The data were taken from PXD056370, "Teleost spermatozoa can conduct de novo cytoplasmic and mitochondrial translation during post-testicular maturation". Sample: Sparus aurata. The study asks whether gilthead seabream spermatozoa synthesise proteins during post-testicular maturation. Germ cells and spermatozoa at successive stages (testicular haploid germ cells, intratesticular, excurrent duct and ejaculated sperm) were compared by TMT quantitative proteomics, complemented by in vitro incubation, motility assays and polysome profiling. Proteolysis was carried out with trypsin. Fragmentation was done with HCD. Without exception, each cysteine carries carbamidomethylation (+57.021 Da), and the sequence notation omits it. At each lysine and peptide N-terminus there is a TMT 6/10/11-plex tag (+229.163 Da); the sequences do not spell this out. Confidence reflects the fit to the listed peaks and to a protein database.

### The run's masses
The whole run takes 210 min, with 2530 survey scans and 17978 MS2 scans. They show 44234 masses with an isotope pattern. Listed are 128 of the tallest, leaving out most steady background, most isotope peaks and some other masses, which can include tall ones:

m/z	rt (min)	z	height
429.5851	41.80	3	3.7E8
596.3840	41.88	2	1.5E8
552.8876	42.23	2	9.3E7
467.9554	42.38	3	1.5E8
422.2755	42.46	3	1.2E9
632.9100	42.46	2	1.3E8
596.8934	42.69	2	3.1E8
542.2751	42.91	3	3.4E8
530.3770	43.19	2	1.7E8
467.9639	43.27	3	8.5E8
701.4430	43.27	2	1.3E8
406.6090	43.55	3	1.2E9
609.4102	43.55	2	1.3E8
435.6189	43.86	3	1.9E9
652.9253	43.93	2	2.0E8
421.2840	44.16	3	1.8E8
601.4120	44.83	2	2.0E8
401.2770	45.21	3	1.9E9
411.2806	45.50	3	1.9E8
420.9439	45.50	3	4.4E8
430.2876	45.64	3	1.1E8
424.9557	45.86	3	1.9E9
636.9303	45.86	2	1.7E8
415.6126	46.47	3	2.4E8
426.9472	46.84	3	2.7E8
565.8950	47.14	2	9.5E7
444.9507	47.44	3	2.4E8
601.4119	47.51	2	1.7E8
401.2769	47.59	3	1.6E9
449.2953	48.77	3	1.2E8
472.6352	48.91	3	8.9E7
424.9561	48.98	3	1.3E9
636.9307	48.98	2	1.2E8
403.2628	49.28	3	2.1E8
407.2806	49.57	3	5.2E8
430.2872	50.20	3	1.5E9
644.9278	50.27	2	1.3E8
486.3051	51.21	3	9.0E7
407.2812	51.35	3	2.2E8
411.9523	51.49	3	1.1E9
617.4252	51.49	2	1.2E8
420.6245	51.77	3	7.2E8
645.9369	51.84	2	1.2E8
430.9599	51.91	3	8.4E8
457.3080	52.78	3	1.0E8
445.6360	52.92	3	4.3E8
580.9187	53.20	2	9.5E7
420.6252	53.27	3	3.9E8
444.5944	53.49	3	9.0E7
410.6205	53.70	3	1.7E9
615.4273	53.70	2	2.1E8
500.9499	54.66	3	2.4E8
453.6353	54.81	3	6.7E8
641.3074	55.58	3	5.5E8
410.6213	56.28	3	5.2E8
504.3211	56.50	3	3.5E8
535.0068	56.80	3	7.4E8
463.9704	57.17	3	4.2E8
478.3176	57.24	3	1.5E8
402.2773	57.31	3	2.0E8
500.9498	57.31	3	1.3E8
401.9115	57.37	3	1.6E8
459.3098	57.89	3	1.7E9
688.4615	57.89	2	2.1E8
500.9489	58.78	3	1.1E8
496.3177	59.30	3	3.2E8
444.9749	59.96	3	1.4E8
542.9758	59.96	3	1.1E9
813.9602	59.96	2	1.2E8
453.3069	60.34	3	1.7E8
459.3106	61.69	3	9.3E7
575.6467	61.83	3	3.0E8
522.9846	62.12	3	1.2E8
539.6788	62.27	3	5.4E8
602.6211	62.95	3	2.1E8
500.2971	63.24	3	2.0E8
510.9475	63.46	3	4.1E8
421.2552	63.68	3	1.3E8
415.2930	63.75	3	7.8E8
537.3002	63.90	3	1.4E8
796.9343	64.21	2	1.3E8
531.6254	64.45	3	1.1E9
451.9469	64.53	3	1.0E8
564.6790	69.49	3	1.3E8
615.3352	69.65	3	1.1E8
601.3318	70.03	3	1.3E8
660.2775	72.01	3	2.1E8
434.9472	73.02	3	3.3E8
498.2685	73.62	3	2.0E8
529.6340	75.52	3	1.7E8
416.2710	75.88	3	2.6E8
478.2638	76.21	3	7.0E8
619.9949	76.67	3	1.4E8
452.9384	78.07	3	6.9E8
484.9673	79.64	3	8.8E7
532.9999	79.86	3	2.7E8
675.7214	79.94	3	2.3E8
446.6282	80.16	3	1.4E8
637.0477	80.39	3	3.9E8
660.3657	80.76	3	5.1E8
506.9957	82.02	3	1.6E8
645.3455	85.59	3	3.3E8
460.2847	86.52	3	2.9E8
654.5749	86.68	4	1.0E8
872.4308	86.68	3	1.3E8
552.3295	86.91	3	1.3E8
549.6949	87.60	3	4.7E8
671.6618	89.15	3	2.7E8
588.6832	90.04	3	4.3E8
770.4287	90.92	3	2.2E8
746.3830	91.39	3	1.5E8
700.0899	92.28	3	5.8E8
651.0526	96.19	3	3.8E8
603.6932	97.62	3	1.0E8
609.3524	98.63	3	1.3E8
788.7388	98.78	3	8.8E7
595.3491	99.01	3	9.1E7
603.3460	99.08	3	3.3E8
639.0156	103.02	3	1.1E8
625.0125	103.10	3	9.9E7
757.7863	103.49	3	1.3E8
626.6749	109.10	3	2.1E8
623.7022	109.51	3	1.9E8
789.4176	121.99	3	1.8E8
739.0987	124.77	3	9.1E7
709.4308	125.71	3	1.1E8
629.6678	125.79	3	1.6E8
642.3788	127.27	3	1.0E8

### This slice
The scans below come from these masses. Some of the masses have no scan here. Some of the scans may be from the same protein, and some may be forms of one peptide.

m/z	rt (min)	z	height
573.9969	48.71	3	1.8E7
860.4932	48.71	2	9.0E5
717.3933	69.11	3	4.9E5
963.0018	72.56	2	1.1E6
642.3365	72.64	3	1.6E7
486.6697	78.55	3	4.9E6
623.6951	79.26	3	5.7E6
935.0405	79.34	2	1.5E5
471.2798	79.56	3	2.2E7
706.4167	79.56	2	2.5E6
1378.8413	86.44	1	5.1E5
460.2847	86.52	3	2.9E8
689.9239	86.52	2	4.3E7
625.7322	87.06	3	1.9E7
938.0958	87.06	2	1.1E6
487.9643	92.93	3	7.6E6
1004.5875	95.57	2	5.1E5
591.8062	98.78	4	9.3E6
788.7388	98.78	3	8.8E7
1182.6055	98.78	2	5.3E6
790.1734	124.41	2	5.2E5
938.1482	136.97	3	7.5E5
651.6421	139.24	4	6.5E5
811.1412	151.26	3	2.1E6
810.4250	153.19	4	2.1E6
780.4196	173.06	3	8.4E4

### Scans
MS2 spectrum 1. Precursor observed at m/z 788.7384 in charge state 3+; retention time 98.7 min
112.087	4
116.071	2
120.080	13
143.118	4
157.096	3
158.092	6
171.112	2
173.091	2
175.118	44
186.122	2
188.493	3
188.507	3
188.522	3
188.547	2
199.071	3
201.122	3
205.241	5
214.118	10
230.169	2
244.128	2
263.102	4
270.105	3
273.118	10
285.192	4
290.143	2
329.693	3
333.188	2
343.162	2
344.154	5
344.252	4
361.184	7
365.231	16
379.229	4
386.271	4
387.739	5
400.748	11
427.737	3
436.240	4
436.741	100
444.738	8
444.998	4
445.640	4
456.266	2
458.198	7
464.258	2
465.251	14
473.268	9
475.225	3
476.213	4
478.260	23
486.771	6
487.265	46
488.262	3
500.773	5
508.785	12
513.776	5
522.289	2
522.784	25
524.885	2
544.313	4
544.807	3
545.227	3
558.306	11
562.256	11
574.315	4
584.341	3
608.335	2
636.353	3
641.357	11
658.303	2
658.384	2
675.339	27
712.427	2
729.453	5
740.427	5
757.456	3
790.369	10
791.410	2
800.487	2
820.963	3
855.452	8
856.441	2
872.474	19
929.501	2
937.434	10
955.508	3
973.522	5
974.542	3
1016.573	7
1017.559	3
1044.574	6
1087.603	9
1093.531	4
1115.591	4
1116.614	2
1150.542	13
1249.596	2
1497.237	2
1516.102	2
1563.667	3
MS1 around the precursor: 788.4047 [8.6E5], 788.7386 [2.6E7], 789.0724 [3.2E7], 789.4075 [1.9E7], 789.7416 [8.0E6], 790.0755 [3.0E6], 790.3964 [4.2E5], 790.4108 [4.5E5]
Proposed sequence: RGTGGVDTAAVGGVFDISNADR 0.99
Protein: creatine kinase (CKB, A0A671XBF3)
Peaks accounted for:
Imm-R-NH3	112.087
Imm-F	120.080
internal AV-CO	143.118
internal GV	157.096
y1-NH3	158.092
internal AV	171.112
internal TA	173.091
y1	175.118
internal IS	201.122
internal GGV	214.118
tag ion	230.169
internal TAA	244.128
internal FD	263.102
y2-NH3	273.118
y2	290.143
b5 2+	329.693
y3-NH3	344.154
y3	361.184
b6 2+	379.229
b1	386.271
b7-H2O 2+	427.737
b7 2+	436.741
y4-NH3	458.198
y4	475.225
b8-H2O 2+	478.260
b8 2+	487.265
b9-H2O 2+	513.776
b9 2+	522.784
y5-NH3	545.227
b10 2+	558.306
y5	562.256
b4-NH3	584.341
b12 2+	636.353
b5-NH3	641.357
y6-NH3	658.303
b5	658.384
y6	675.339
a6	729.453
b6-NH3	740.427
b6	757.456
y7	790.369
b7-NH3	855.452
b7-NH3 iso1	856.441
b7	872.474
y8	937.434
b8-H2O	955.508
b8	973.522
a9	1016.573
b9	1044.574
a10	1087.603
y10	1093.531
b10	1115.591
y11	1150.542
y12	1249.596

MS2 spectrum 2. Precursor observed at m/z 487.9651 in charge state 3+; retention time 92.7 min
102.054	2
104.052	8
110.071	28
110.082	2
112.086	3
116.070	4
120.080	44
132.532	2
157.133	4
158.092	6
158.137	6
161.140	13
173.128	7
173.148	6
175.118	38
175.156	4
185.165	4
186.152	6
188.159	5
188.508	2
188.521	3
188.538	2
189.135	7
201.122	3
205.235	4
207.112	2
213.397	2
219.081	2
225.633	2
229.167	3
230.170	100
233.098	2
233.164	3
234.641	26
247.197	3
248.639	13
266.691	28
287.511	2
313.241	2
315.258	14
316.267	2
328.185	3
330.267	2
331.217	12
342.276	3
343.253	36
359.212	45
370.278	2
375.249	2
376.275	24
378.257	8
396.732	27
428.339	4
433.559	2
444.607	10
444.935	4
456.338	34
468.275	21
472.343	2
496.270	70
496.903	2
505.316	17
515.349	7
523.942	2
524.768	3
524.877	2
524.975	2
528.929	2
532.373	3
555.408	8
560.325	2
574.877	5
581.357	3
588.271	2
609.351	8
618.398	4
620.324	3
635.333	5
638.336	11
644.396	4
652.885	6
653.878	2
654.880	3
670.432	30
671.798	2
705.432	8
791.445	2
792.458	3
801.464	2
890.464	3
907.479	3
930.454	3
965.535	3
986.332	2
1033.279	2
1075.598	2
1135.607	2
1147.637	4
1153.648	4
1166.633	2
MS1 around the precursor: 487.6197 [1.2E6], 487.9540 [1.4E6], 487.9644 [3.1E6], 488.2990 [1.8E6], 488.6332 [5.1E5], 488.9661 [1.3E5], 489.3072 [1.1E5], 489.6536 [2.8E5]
Proposed sequence: LLVDMEKR 0.99
Protein: creatine kinase (CKB, A0A671XBF3)
Peaks accounted for:
Imm-E	102.054
Imm-M	104.052
Imm-R-NH3	112.086
y1-NH3	158.092
y1	175.118
tag ion	230.170
y2 2+	266.691
a1	315.258
a1 iso1	316.267
internal LVD	328.185
y3 2+	331.217
b1	343.253
y4 2+	396.732
a2	428.339
b2	456.338
y2-NH3	515.349
y2	532.373
b3	555.408
y7 2+	560.325
b7 2+	644.396
b4	670.432
y4	792.458
b5	801.464
y5-NH3	890.464
y5	907.479

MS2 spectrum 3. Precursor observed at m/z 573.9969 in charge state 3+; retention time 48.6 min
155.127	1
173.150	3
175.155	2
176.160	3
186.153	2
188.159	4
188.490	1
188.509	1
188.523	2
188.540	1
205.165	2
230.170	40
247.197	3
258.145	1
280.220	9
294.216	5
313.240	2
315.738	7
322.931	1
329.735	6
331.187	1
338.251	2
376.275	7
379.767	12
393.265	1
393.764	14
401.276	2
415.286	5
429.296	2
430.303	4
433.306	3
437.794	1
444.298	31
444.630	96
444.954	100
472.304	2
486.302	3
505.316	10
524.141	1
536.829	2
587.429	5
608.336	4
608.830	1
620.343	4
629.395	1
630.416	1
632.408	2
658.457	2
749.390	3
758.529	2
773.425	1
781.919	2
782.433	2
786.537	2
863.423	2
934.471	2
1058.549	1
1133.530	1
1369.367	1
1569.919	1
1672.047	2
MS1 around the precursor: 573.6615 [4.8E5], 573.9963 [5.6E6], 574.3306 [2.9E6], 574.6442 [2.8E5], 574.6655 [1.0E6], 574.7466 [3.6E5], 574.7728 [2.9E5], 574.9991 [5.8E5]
Proposed sequence: KAQANEDEK 0.99
Protein: Cofilin 1 (CFL1, A0A671TTS1)
Peaks accounted for:
tag ion	230.170
b1 2+	294.216
b2 2+	329.735
y1	376.275
b3 2+	393.764
b5 2+	486.302
y2	505.316
b1	587.429
b7 2+	608.336
b7 2+ iso1	608.830
y3	620.343
b2	658.457
y4	749.390
a3	758.529
b3	786.537
y5	863.423
y6	934.471

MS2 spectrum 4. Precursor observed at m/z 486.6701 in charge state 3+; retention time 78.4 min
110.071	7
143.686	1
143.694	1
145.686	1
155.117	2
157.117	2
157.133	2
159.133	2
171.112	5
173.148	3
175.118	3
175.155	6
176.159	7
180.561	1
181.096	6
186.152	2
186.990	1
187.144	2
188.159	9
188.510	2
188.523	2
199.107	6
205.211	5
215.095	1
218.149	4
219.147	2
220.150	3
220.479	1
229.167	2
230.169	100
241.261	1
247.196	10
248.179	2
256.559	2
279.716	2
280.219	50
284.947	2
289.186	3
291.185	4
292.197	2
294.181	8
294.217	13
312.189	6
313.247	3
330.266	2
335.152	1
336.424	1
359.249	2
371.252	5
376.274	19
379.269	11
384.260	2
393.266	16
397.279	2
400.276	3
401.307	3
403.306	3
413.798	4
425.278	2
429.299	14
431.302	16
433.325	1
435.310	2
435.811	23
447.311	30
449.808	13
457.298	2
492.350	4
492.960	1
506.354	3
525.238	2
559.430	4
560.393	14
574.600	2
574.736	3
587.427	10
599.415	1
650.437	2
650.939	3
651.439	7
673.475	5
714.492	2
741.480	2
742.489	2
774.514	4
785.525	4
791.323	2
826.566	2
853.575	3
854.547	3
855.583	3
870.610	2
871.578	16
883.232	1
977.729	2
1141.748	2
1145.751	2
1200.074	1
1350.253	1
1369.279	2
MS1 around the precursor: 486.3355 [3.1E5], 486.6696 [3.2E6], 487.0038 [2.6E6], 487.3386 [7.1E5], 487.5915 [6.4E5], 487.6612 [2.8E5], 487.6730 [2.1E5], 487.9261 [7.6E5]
Proposed sequence: KPTLIAK 0.99
Protein: Eukaryotic translation elongation factor 1 delta a (guanine nucleotide exchange protein) (eef1da, A0A671VHR0)
Peaks accounted for:
tag ion	230.169
internal PTL-H2O	294.181
b1 2+	294.217
internal PTL	312.189
y1-NH3	359.249
y1	376.274
b3-H2O 2+	384.260
b3 2+	393.266
internal PTLI	425.278
y2-H2O	429.299
y2	447.311
b4 2+	449.808
b5 2+	506.354
a1	559.430
y3	560.393
b1	587.427
y4	673.475
b3	785.525
y6-H2O	853.575
y6-NH3	854.547
y6	871.578

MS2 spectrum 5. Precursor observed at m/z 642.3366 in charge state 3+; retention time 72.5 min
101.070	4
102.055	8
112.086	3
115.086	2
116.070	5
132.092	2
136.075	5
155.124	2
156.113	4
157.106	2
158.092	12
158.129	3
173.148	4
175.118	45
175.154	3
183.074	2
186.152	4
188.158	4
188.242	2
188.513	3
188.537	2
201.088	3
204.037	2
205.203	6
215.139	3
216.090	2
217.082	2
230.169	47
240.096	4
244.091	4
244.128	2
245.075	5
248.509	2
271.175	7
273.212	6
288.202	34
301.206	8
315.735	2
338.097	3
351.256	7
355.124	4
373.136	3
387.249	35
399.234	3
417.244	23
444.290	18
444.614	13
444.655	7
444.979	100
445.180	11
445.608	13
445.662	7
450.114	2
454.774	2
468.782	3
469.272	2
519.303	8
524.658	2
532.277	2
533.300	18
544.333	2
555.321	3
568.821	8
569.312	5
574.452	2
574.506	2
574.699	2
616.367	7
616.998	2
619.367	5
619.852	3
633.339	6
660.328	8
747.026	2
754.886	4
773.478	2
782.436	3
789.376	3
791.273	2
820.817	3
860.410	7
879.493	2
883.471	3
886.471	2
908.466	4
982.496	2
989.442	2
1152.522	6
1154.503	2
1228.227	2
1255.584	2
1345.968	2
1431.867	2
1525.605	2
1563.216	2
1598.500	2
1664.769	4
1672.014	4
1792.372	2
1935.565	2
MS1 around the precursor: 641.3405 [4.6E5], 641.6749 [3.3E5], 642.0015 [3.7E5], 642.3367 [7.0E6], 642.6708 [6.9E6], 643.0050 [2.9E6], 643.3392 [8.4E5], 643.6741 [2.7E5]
Proposed sequence: AKDYEAEQDELR 0.99
Protein: Cilia- and flagella-associated protein 45 (CFAP45, A0A671V5D7)
Peaks accounted for:
Imm-Q	101.070
Imm-E	102.055
Imm-R-NH3	112.086
Imm-Y	136.075
y1-H2O	157.106
y1-NH3	158.092
y1	175.118
tag ion	230.169
y2-NH3	271.175
a1	273.212
y2	288.202
b1	301.206
internal EQD-H2O	355.124
internal EQD	373.136
b3 2+	387.249
y3-H2O	399.234
y3	417.244
b4 2+	468.782
y4	532.277
b5 2+	533.300
b6 2+	568.821
b7 2+	633.339
y5	660.328
b9 2+	754.886
b3	773.478
y6	789.376
y7	860.410
y8	989.442
y9	1152.522

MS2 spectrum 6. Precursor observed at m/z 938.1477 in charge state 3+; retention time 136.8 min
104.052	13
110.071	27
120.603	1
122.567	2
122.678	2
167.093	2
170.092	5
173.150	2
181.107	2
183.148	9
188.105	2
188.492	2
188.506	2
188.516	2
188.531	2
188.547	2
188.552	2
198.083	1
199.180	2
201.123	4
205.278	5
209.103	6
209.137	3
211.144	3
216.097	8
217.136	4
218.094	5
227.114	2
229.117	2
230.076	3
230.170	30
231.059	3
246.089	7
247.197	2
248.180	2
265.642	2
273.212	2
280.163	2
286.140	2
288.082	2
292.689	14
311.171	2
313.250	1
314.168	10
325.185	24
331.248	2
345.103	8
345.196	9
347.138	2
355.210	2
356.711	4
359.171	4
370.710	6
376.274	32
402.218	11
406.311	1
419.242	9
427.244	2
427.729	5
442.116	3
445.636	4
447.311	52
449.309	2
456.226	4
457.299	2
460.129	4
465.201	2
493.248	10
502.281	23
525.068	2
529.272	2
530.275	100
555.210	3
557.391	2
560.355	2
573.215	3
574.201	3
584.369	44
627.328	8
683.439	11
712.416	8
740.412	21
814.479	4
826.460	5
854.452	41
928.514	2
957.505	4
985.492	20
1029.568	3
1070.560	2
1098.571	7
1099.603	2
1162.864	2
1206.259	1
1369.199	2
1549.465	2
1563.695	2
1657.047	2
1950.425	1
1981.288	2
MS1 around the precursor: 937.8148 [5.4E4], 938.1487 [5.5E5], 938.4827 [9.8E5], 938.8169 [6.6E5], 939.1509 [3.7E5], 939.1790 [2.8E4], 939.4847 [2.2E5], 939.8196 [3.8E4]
Proposed sequence: DGQPLNMILDDGGDLTNMVHAK 0.99
Protein: adenosylhomocysteinase (AHCY, A0A671US62)
Peaks accounted for:
Imm-M	104.052
Imm-H	110.071
internal HA-CO	181.107
internal PL-CO	183.148
internal TN-CO	188.105
internal TN-H2O	198.083
internal LD-CO	201.123
internal HA	209.103
internal PL	211.144
internal TN	216.097
internal NM-CO	218.094
internal LD	229.117
internal DGG	230.076
tag ion	230.170
internal DD	231.059
internal NM	246.089
internal GDL	286.140
internal DDG	288.082
y3 2+	292.689
internal PLN	325.185
internal DDGG	345.103
b1	345.196
internal TNM	347.138
internal LNM	359.171
y1	376.274
b2	402.218
y2	447.311
internal PLNM	456.226
a3	502.281
b3	530.275
y3	584.369
b4	627.328
y4	683.439
a5	712.416
b5	740.412
y5	814.479
a6	826.460
b6	854.452
y6	928.514
a7	957.505
b7	985.492
y7	1029.568
b8	1098.571

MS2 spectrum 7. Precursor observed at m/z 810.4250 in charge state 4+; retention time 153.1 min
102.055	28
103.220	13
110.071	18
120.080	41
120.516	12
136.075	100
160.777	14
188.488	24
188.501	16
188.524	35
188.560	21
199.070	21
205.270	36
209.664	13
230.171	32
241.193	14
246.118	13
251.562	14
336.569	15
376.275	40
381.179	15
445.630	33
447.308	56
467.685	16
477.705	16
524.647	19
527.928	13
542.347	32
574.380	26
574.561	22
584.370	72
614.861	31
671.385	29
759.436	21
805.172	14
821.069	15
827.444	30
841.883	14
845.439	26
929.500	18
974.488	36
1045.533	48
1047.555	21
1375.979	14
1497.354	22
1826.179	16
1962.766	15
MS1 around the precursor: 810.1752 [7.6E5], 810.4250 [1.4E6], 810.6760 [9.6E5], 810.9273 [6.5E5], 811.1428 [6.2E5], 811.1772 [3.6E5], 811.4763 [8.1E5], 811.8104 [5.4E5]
Proposed sequence: no confident match

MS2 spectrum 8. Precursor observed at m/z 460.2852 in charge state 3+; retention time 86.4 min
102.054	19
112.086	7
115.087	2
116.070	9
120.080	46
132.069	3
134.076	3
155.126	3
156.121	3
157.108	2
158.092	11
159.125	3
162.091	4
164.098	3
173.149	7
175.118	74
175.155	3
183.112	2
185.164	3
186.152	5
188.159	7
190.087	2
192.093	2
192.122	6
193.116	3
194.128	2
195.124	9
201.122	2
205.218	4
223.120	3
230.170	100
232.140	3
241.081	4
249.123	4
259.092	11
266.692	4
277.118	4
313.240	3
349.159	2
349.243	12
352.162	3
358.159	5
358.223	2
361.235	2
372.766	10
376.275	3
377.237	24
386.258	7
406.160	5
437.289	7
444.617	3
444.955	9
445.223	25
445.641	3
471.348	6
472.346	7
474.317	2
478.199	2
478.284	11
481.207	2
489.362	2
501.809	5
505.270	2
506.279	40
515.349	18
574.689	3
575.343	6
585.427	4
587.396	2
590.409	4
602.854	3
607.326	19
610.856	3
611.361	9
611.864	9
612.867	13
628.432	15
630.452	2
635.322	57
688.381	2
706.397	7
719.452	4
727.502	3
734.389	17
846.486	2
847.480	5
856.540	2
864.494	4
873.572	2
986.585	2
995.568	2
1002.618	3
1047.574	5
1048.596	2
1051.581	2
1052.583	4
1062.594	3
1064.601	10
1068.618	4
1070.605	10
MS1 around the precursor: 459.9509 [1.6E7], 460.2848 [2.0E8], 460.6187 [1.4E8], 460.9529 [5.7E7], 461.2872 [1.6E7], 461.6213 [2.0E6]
Proposed sequence: FEEVLKR 0.99
Protein: creatine kinase (CKB, A0A671XBF3)
Peaks accounted for:
Imm-E	102.054
Imm-R-NH3	112.086
Imm-F	120.080
y1-H2O	157.108
y1-NH3	158.092
y1	175.118
tag ion	230.170
internal EE-H2O	241.081
internal EE	259.092
y2 2+	266.692
a1	349.243
internal EEV	358.159
y4 2+	372.766
b1	377.237
y5 2+	437.289
internal LK	471.348
a2	478.284
y6 2+	501.809
b2	506.279
y2-NH3	515.349
a3	607.326
y3-NH3	628.432
b3	635.322
a4	706.397
y4-NH3	727.502
b4	734.389
b5	847.480
y5-NH3	856.540
y5	873.572
y6	1002.618

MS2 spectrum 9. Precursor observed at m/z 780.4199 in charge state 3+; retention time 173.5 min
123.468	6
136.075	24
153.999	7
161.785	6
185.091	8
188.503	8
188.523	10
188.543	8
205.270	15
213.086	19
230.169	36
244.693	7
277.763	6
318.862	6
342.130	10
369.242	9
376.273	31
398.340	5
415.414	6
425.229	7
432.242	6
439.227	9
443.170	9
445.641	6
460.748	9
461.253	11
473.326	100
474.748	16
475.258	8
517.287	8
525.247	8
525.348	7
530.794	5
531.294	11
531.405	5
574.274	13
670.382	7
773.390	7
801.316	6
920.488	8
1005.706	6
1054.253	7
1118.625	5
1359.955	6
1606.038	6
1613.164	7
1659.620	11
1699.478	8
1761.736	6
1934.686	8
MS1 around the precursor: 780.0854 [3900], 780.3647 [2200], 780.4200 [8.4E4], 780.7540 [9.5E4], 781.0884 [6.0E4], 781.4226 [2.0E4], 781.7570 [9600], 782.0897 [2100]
Proposed sequence: no reliable match

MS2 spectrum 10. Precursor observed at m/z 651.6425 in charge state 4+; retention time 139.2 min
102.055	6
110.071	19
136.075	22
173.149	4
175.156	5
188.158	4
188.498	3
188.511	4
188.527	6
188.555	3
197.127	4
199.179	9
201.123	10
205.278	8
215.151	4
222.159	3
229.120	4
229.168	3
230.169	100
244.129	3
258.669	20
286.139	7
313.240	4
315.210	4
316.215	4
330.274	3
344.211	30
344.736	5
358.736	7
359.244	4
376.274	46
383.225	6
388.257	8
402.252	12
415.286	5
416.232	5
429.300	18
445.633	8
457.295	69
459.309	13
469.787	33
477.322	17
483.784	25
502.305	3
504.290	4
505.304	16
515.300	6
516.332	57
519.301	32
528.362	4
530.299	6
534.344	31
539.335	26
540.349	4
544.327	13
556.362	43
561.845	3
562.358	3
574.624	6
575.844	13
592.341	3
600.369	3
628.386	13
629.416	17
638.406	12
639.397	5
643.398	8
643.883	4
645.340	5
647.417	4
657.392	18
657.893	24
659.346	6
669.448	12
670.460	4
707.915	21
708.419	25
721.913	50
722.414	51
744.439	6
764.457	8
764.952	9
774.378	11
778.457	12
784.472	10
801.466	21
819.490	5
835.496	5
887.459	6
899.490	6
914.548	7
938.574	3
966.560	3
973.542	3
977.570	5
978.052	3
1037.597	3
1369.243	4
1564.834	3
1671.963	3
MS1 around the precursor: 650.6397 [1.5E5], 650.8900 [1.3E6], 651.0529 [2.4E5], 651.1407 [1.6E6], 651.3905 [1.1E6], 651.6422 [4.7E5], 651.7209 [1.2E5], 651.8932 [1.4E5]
Proposed sequence: NIVLDDGKEILLGDLGTK as its M+3 isotope 0.99
Protein: Cofilin 1 (CFL1, A0A671TTS1)
Peaks accounted for:
Imm-E	102.055
internal LD-CO	201.123
internal LD	229.120
tag ion	230.169
y3-H2O 2+	258.669
internal LGD	286.139
y4-H2O 2+	315.210
a1	316.215
b1	344.211
y1-NH3	359.244
y1	376.274
internal GK	415.286
a2	429.300
b2	457.295
y2-H2O	459.309
y2	477.322
y3-H2O	516.332
a3	528.362
y3	534.344
b3-NH3	539.335
internal GKE	544.327
b3	556.362
y4-H2O	629.416
internal DDGK	645.340
b8 2+	657.392
b8 2+ iso1	657.893
internal DGKE	659.346
b4	669.448
b4 iso1	670.460
b9 2+	721.913
b9 2+ iso1	722.414
y5-H2O	744.439
b10 2+	778.457
b5	784.472
y6-H2O	801.466
b6	899.490
y7-H2O	914.548
y14 2+	966.560
b14 2+	977.570

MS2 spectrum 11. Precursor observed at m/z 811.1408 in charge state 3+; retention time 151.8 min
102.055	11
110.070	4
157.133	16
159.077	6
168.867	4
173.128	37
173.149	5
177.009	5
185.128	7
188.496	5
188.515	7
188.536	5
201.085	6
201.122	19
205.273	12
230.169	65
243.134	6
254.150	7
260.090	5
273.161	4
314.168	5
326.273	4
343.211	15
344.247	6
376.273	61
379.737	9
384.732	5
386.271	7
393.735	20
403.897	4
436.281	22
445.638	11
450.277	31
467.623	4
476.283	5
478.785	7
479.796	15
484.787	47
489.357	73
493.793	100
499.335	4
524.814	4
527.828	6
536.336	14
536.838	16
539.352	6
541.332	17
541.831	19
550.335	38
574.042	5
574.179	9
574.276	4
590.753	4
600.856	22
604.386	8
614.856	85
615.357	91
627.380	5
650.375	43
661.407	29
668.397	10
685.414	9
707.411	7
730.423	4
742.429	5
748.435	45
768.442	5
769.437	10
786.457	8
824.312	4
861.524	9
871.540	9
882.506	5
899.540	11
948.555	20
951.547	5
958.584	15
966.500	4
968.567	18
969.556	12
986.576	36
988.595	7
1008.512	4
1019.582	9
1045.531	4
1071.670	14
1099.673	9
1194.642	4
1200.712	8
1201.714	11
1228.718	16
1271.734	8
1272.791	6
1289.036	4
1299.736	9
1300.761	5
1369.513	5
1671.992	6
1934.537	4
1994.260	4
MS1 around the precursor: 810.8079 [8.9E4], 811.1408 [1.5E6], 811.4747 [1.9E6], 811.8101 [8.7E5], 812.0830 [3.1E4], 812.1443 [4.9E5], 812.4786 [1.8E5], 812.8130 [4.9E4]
Proposed sequence: RAVETLSIEALASLSGDLK 0.99
Protein: creatine kinase (CKB, A0A671XBF3)
Peaks accounted for:
Imm-E	102.055
internal AL-CO	157.133
internal AS	159.077
internal LS-CO	173.128
internal AL	185.128
internal EA	201.085
internal LS	201.122
tag ion	230.169
internal IE	243.134
internal SGD	260.090
internal IEA	314.168
b4 2+	343.211
y1	376.273
b5-H2O 2+	384.732
b1	386.271
b5 2+	393.735
b6 2+	450.277
b7-H2O 2+	484.787
y2	489.357
b7 2+	493.793
b3-NH3	539.352
b8-H2O 2+	541.332
b8-NH3 2+	541.831
b8 2+	550.335
y3	604.386
b9 2+	614.856
b9 2+ iso1	615.357
b10 2+	650.375
y4	661.407
b4-NH3	668.397
b4	685.414
y5-H2O	730.423
b12 2+	742.429
y5	748.435
b5-H2O	768.442
b5-NH3	769.437
b5	786.457
y6	861.524
a6	871.540
b6-NH3	882.506
b6	899.540
y7	948.555
a7	958.584
b7-H2O	968.567
b7-NH3	969.556
b7	986.576
y8	1019.582
a8	1071.670
b8	1099.673
a9	1200.712
a9 iso1	1201.714
b9	1228.718
a10	1271.734
b10	1299.736
b10 iso1	1300.761

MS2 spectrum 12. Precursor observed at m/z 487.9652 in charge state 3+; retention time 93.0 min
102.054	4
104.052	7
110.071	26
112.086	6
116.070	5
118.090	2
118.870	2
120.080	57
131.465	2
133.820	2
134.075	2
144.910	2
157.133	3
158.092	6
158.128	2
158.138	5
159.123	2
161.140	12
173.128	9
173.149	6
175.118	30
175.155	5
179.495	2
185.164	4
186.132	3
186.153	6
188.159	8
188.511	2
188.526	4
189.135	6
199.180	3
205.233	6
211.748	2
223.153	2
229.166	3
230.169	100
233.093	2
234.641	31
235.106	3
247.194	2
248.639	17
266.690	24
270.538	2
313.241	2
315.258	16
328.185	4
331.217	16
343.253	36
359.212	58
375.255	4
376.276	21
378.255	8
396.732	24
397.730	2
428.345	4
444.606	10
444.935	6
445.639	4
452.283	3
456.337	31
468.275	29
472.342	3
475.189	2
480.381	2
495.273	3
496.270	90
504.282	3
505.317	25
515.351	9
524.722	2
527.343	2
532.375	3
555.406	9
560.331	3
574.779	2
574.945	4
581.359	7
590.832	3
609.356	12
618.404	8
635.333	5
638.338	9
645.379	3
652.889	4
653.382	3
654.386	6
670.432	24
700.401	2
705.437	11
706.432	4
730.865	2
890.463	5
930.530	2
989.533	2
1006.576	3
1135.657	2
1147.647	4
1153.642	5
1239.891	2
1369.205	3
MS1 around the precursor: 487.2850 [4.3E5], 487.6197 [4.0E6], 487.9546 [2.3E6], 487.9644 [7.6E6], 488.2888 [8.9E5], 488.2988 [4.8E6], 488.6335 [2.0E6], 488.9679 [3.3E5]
Same precursor as scan 2 and at about the same time. Shared peaks include scan 2's b1, b2, b3, b4, y1, y2, y2 2+ and y4 2+.
Proposed sequence: LLVDMEKR 0.99
Protein: creatine kinase (CKB, A0A671XBF3)
Peaks accounted for:
Imm-E	102.054
Imm-M	104.052
Imm-R-NH3	112.086
y1-NH3	158.092
y1	175.118
tag ion	230.169
y2 2+	266.690
a1	315.258
internal LVD	328.185
b1	343.253
y4 2+	396.732
a2	428.345
b2	456.337
internal VDME	475.189
y2-NH3	515.351
y2	532.375
b3	555.406
b4	670.432
y5-NH3	890.463
y6-NH3	989.533

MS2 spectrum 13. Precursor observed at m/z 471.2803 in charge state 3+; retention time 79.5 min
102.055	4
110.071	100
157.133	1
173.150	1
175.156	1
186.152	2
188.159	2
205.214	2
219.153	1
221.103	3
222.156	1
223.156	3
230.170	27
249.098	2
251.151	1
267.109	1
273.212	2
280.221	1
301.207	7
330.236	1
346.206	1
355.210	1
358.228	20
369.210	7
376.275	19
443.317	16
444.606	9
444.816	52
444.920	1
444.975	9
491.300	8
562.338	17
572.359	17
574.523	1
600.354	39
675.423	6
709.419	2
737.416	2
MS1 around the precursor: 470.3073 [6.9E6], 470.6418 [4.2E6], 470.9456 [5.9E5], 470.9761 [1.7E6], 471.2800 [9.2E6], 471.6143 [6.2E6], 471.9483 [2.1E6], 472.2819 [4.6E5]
Proposed sequence: AGLEHLADK 0.99
Protein: Outer dynein arm docking complex subunit 3 (odad3, A0A671XJX7)
Peaks accounted for:
Imm-E	102.055
Imm-H	110.071
internal HL-CO	223.156
tag ion	230.170
internal EH-H2O	249.098
internal HL	251.151
internal EH	267.109
a1	273.212
b1	301.207
a2	330.236
b2	358.228
b5 2+	369.210
y1	376.275
a3	443.317
y2	491.300
y3	562.338
a4	572.359
b4	600.354
y4	675.423
a5	709.419
b5	737.416

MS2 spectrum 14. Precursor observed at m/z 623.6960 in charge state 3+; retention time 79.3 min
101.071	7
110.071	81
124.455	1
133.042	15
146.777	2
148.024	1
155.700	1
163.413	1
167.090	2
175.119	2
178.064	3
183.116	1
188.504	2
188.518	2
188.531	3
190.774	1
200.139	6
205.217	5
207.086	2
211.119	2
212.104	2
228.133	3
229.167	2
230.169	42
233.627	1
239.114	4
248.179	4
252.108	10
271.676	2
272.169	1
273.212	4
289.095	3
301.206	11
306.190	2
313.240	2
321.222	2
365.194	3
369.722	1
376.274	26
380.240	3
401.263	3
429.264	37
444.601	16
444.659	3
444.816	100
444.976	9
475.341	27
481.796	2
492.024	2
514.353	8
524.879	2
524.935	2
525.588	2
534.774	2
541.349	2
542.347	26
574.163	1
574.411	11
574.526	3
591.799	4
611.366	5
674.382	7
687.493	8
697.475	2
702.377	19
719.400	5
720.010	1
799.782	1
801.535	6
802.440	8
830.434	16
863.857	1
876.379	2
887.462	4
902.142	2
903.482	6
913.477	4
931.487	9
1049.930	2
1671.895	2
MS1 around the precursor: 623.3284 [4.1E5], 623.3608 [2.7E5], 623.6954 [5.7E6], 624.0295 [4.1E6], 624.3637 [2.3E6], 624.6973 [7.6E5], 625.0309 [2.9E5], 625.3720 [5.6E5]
Proposed sequence: AQLCQTHNLVVK 0.99
Protein: Kinesin-like protein (KIF9, A0A671XH62)
Peaks accounted for:
Imm-Q	101.071
Imm-H	110.071
Imm-C(cam)	133.042
internal NL-CO	200.139
internal TH-CO	211.119
internal NL	228.133
tag ion	230.169
internal TH	239.114
internal HN	252.108
a1	273.212
internal CQ	289.095
b1	301.206
internal HNL	365.194
y1	376.274
b2	429.264
y2	475.341
a3	514.353
b7 2+	534.774
b3	542.347
y3	574.411
b8 2+	591.799
a4	674.382
y4	687.493
b4	702.377
y5	801.535
a5	802.440
b5	830.434
a6	903.482
b6-H2O	913.477
b6	931.487

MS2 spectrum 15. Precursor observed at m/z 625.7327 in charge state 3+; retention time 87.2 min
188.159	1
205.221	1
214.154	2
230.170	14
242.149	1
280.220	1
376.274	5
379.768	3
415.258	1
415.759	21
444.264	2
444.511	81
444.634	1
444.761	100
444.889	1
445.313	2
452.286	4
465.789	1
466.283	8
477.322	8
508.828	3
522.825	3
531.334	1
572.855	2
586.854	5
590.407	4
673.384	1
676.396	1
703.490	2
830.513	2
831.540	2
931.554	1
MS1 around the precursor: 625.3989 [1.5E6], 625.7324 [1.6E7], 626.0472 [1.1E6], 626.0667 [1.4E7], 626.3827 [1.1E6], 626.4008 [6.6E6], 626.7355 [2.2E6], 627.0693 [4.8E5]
Proposed sequence: KQDTIQIITK 0.99
Protein: Cilia- and flagella-associated protein 45 (CFAP45, A0A671V5D7)
Peaks accounted for:
tag ion	230.170
y1	376.274
b3 2+	415.759
b4 2+	466.283
y2	477.322
b5 2+	522.825
b6 2+	586.854
y3	590.407
y4	703.490
b3	830.513
y5	831.540
b4	931.554

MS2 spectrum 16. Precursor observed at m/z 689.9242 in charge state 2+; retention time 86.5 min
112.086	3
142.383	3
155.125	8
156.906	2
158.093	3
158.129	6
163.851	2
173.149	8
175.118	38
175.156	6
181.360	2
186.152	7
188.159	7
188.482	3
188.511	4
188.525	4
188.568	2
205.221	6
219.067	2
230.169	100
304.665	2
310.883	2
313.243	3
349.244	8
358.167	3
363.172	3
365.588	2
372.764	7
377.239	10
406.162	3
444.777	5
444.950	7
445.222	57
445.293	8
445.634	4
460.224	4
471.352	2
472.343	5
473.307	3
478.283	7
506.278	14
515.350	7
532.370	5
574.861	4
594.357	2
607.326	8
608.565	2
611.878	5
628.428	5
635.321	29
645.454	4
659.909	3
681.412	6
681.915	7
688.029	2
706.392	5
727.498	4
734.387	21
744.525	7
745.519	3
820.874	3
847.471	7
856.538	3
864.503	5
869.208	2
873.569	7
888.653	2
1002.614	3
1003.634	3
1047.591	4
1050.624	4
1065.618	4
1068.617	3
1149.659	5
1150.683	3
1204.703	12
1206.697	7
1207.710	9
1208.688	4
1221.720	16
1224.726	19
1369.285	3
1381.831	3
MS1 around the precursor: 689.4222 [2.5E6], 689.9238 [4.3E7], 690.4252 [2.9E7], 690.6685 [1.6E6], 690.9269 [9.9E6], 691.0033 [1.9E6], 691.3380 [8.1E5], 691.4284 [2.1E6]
Same neutral mass as scan 8, in a different charge state and at about the same time. The peaks in common include that scan's b2, b3, b4, b5, y1, y4 2+, y5 and y6.
Proposed sequence: FEEVLKR 0.99
Protein: creatine kinase (CKB, A0A671XBF3)
Peaks accounted for:
Imm-R-NH3	112.086
y1-NH3	158.093
y1	175.118
tag ion	230.169
a1	349.244
y4 2+	372.764
b1	377.239
a2	478.283
b2	506.278
y2-NH3	515.350
y2	532.370
b6-NH3 2+	594.357
a3	607.326
y3-NH3	628.428
b3	635.321
y3	645.454
precursor-NH3 2+	681.412
precursor-NH3 2+ iso1	681.915
a4	706.392
y4-NH3	727.498
b4	734.387
y4	744.525
y4 iso1	745.519
b5	847.471
y5-NH3	856.538
y5	873.569
y6	1002.614

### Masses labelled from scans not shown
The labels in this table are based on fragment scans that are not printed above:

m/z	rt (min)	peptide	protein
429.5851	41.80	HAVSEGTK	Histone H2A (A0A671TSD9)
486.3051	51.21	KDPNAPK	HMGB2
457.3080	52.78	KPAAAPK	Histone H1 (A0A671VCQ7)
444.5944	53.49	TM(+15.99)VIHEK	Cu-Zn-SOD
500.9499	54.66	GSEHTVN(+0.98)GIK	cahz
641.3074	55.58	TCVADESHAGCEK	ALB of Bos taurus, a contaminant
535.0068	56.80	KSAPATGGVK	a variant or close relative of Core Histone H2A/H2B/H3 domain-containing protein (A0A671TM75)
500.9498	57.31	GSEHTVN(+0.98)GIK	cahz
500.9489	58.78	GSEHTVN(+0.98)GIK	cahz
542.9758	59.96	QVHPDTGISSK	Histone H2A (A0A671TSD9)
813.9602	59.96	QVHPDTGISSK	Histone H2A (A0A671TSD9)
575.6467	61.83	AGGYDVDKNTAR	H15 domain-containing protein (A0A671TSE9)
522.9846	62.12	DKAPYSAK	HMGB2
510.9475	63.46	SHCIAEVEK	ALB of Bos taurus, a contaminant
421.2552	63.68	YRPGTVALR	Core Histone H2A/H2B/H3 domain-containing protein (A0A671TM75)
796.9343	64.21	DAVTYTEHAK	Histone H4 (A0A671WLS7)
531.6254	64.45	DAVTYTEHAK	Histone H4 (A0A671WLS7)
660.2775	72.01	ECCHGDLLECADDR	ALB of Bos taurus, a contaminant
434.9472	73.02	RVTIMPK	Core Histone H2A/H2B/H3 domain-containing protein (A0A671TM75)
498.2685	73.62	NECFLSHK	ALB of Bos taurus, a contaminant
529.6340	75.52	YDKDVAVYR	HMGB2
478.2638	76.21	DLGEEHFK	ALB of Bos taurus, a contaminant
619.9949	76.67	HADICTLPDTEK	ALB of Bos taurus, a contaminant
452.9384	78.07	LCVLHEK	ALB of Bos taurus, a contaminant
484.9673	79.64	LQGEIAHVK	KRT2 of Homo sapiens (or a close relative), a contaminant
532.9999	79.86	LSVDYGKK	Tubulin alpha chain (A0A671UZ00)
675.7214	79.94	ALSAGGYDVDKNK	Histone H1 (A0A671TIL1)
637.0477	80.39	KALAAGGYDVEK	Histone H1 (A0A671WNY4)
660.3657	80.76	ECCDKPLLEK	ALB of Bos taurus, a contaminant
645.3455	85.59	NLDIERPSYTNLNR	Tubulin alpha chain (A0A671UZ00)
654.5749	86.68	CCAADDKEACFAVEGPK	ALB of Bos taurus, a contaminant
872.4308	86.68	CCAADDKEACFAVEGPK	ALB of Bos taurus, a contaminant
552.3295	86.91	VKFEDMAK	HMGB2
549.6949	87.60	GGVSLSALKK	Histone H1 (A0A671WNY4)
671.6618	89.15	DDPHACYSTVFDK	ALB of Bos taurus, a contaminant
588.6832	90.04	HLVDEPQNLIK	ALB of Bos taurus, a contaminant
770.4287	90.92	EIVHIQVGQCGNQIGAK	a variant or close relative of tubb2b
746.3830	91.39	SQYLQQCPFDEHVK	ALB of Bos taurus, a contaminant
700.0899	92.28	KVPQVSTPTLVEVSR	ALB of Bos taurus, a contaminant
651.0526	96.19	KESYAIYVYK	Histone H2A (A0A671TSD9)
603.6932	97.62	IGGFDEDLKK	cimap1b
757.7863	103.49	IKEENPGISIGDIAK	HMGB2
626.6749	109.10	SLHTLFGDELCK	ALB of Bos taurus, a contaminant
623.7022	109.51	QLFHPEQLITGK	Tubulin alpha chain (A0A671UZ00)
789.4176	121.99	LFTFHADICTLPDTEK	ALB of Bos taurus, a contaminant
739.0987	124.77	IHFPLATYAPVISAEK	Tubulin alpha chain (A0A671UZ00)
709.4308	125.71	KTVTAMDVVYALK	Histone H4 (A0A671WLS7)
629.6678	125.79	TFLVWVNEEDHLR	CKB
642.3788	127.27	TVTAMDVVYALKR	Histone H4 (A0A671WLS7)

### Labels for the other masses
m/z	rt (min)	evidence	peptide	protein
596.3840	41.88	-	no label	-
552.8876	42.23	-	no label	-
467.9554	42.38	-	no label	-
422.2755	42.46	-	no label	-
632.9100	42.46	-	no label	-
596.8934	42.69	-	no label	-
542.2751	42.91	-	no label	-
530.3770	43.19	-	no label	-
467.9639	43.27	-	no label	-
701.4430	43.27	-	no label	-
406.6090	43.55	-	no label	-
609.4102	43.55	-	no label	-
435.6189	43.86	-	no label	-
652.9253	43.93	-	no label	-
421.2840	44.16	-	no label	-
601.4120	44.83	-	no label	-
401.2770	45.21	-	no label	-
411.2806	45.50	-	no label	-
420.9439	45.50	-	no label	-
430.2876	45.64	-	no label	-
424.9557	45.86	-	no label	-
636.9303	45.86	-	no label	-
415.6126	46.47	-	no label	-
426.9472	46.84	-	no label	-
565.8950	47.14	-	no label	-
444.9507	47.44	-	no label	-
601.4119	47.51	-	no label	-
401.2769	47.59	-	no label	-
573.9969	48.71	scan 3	KAQANEDEK	CFL1
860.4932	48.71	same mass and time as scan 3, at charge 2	KAQANEDEK	CFL1
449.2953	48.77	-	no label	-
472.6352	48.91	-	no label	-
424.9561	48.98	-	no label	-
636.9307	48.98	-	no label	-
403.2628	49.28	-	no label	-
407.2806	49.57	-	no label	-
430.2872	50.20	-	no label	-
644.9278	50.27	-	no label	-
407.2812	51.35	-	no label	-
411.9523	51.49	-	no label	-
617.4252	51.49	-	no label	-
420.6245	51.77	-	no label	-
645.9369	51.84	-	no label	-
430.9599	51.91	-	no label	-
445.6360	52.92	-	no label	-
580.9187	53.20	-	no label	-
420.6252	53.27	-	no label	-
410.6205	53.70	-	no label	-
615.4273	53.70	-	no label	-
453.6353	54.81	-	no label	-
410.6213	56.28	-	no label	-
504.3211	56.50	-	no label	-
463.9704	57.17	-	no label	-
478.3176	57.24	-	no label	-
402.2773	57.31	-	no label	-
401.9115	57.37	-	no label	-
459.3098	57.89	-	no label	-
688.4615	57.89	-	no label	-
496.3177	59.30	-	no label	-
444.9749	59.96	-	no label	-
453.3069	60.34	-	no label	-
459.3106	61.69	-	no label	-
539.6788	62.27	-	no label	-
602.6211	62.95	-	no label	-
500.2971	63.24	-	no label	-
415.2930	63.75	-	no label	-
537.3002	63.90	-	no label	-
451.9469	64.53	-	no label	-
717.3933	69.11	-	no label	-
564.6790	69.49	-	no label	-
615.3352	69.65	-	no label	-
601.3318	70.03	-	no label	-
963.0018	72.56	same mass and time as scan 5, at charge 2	AKDYEAEQDELR	CFAP45
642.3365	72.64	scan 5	AKDYEAEQDELR	CFAP45
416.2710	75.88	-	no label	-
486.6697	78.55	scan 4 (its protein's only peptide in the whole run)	KPTLIAK	eef1da (rests on one peptide)
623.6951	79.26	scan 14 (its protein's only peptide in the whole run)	AQLCQTHNLVVK	KIF9 (rests on one peptide)
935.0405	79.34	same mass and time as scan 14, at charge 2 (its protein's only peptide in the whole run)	AQLCQTHNLVVK	KIF9 (rests on one peptide)
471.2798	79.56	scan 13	AGLEHLADK	odad3
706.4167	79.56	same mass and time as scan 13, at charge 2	AGLEHLADK	odad3
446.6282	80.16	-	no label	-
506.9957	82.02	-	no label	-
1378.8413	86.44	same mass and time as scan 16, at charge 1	FEEVLKR	CKB
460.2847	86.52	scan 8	FEEVLKR	CKB
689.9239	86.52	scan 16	FEEVLKR	CKB
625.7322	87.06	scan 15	KQDTIQIITK	CFAP45
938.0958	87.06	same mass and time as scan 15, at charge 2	KQDTIQIITK	CFAP45
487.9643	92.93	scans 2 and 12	LLVDMEKR	CKB
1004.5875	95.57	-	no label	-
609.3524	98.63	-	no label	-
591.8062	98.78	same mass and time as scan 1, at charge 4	RGTGGVDTAAVGGVFDISNADR	CKB
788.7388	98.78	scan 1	RGTGGVDTAAVGGVFDISNADR	CKB
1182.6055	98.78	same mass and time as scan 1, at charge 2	RGTGGVDTAAVGGVFDISNADR	CKB
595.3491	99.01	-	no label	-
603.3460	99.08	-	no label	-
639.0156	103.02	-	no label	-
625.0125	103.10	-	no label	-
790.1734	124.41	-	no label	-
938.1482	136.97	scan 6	DGQPLNMILDDGGDLTNMVHAK	AHCY
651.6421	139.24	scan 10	NIVLDDGKEILLGDLGTK as its M+3 isotope	CFL1
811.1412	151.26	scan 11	RAVETLSIEALASLSGDLK	CKB
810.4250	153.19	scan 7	no label	-
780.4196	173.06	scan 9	no label	-

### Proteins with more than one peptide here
- Scans 1, 2, 8, 11, 12 and 16: 4 peptides of creatine kinase (CKB, A0A671XBF3). These scans cover residues 158-176, 314-320, 326-347 and 365-372 of its 387 residues.
- Scans 3 and 10: 2 peptides of Cofilin 1 (CFL1, A0A671TTS1). These scans cover residues 76-84 and 101-118 of its 221 residues.
- Scans 5 and 15: 2 peptides of Cilia- and flagella-associated protein 45 (CFAP45, A0A671V5D7). These scans cover residues 60-69 and 362-373 of its 530 residues.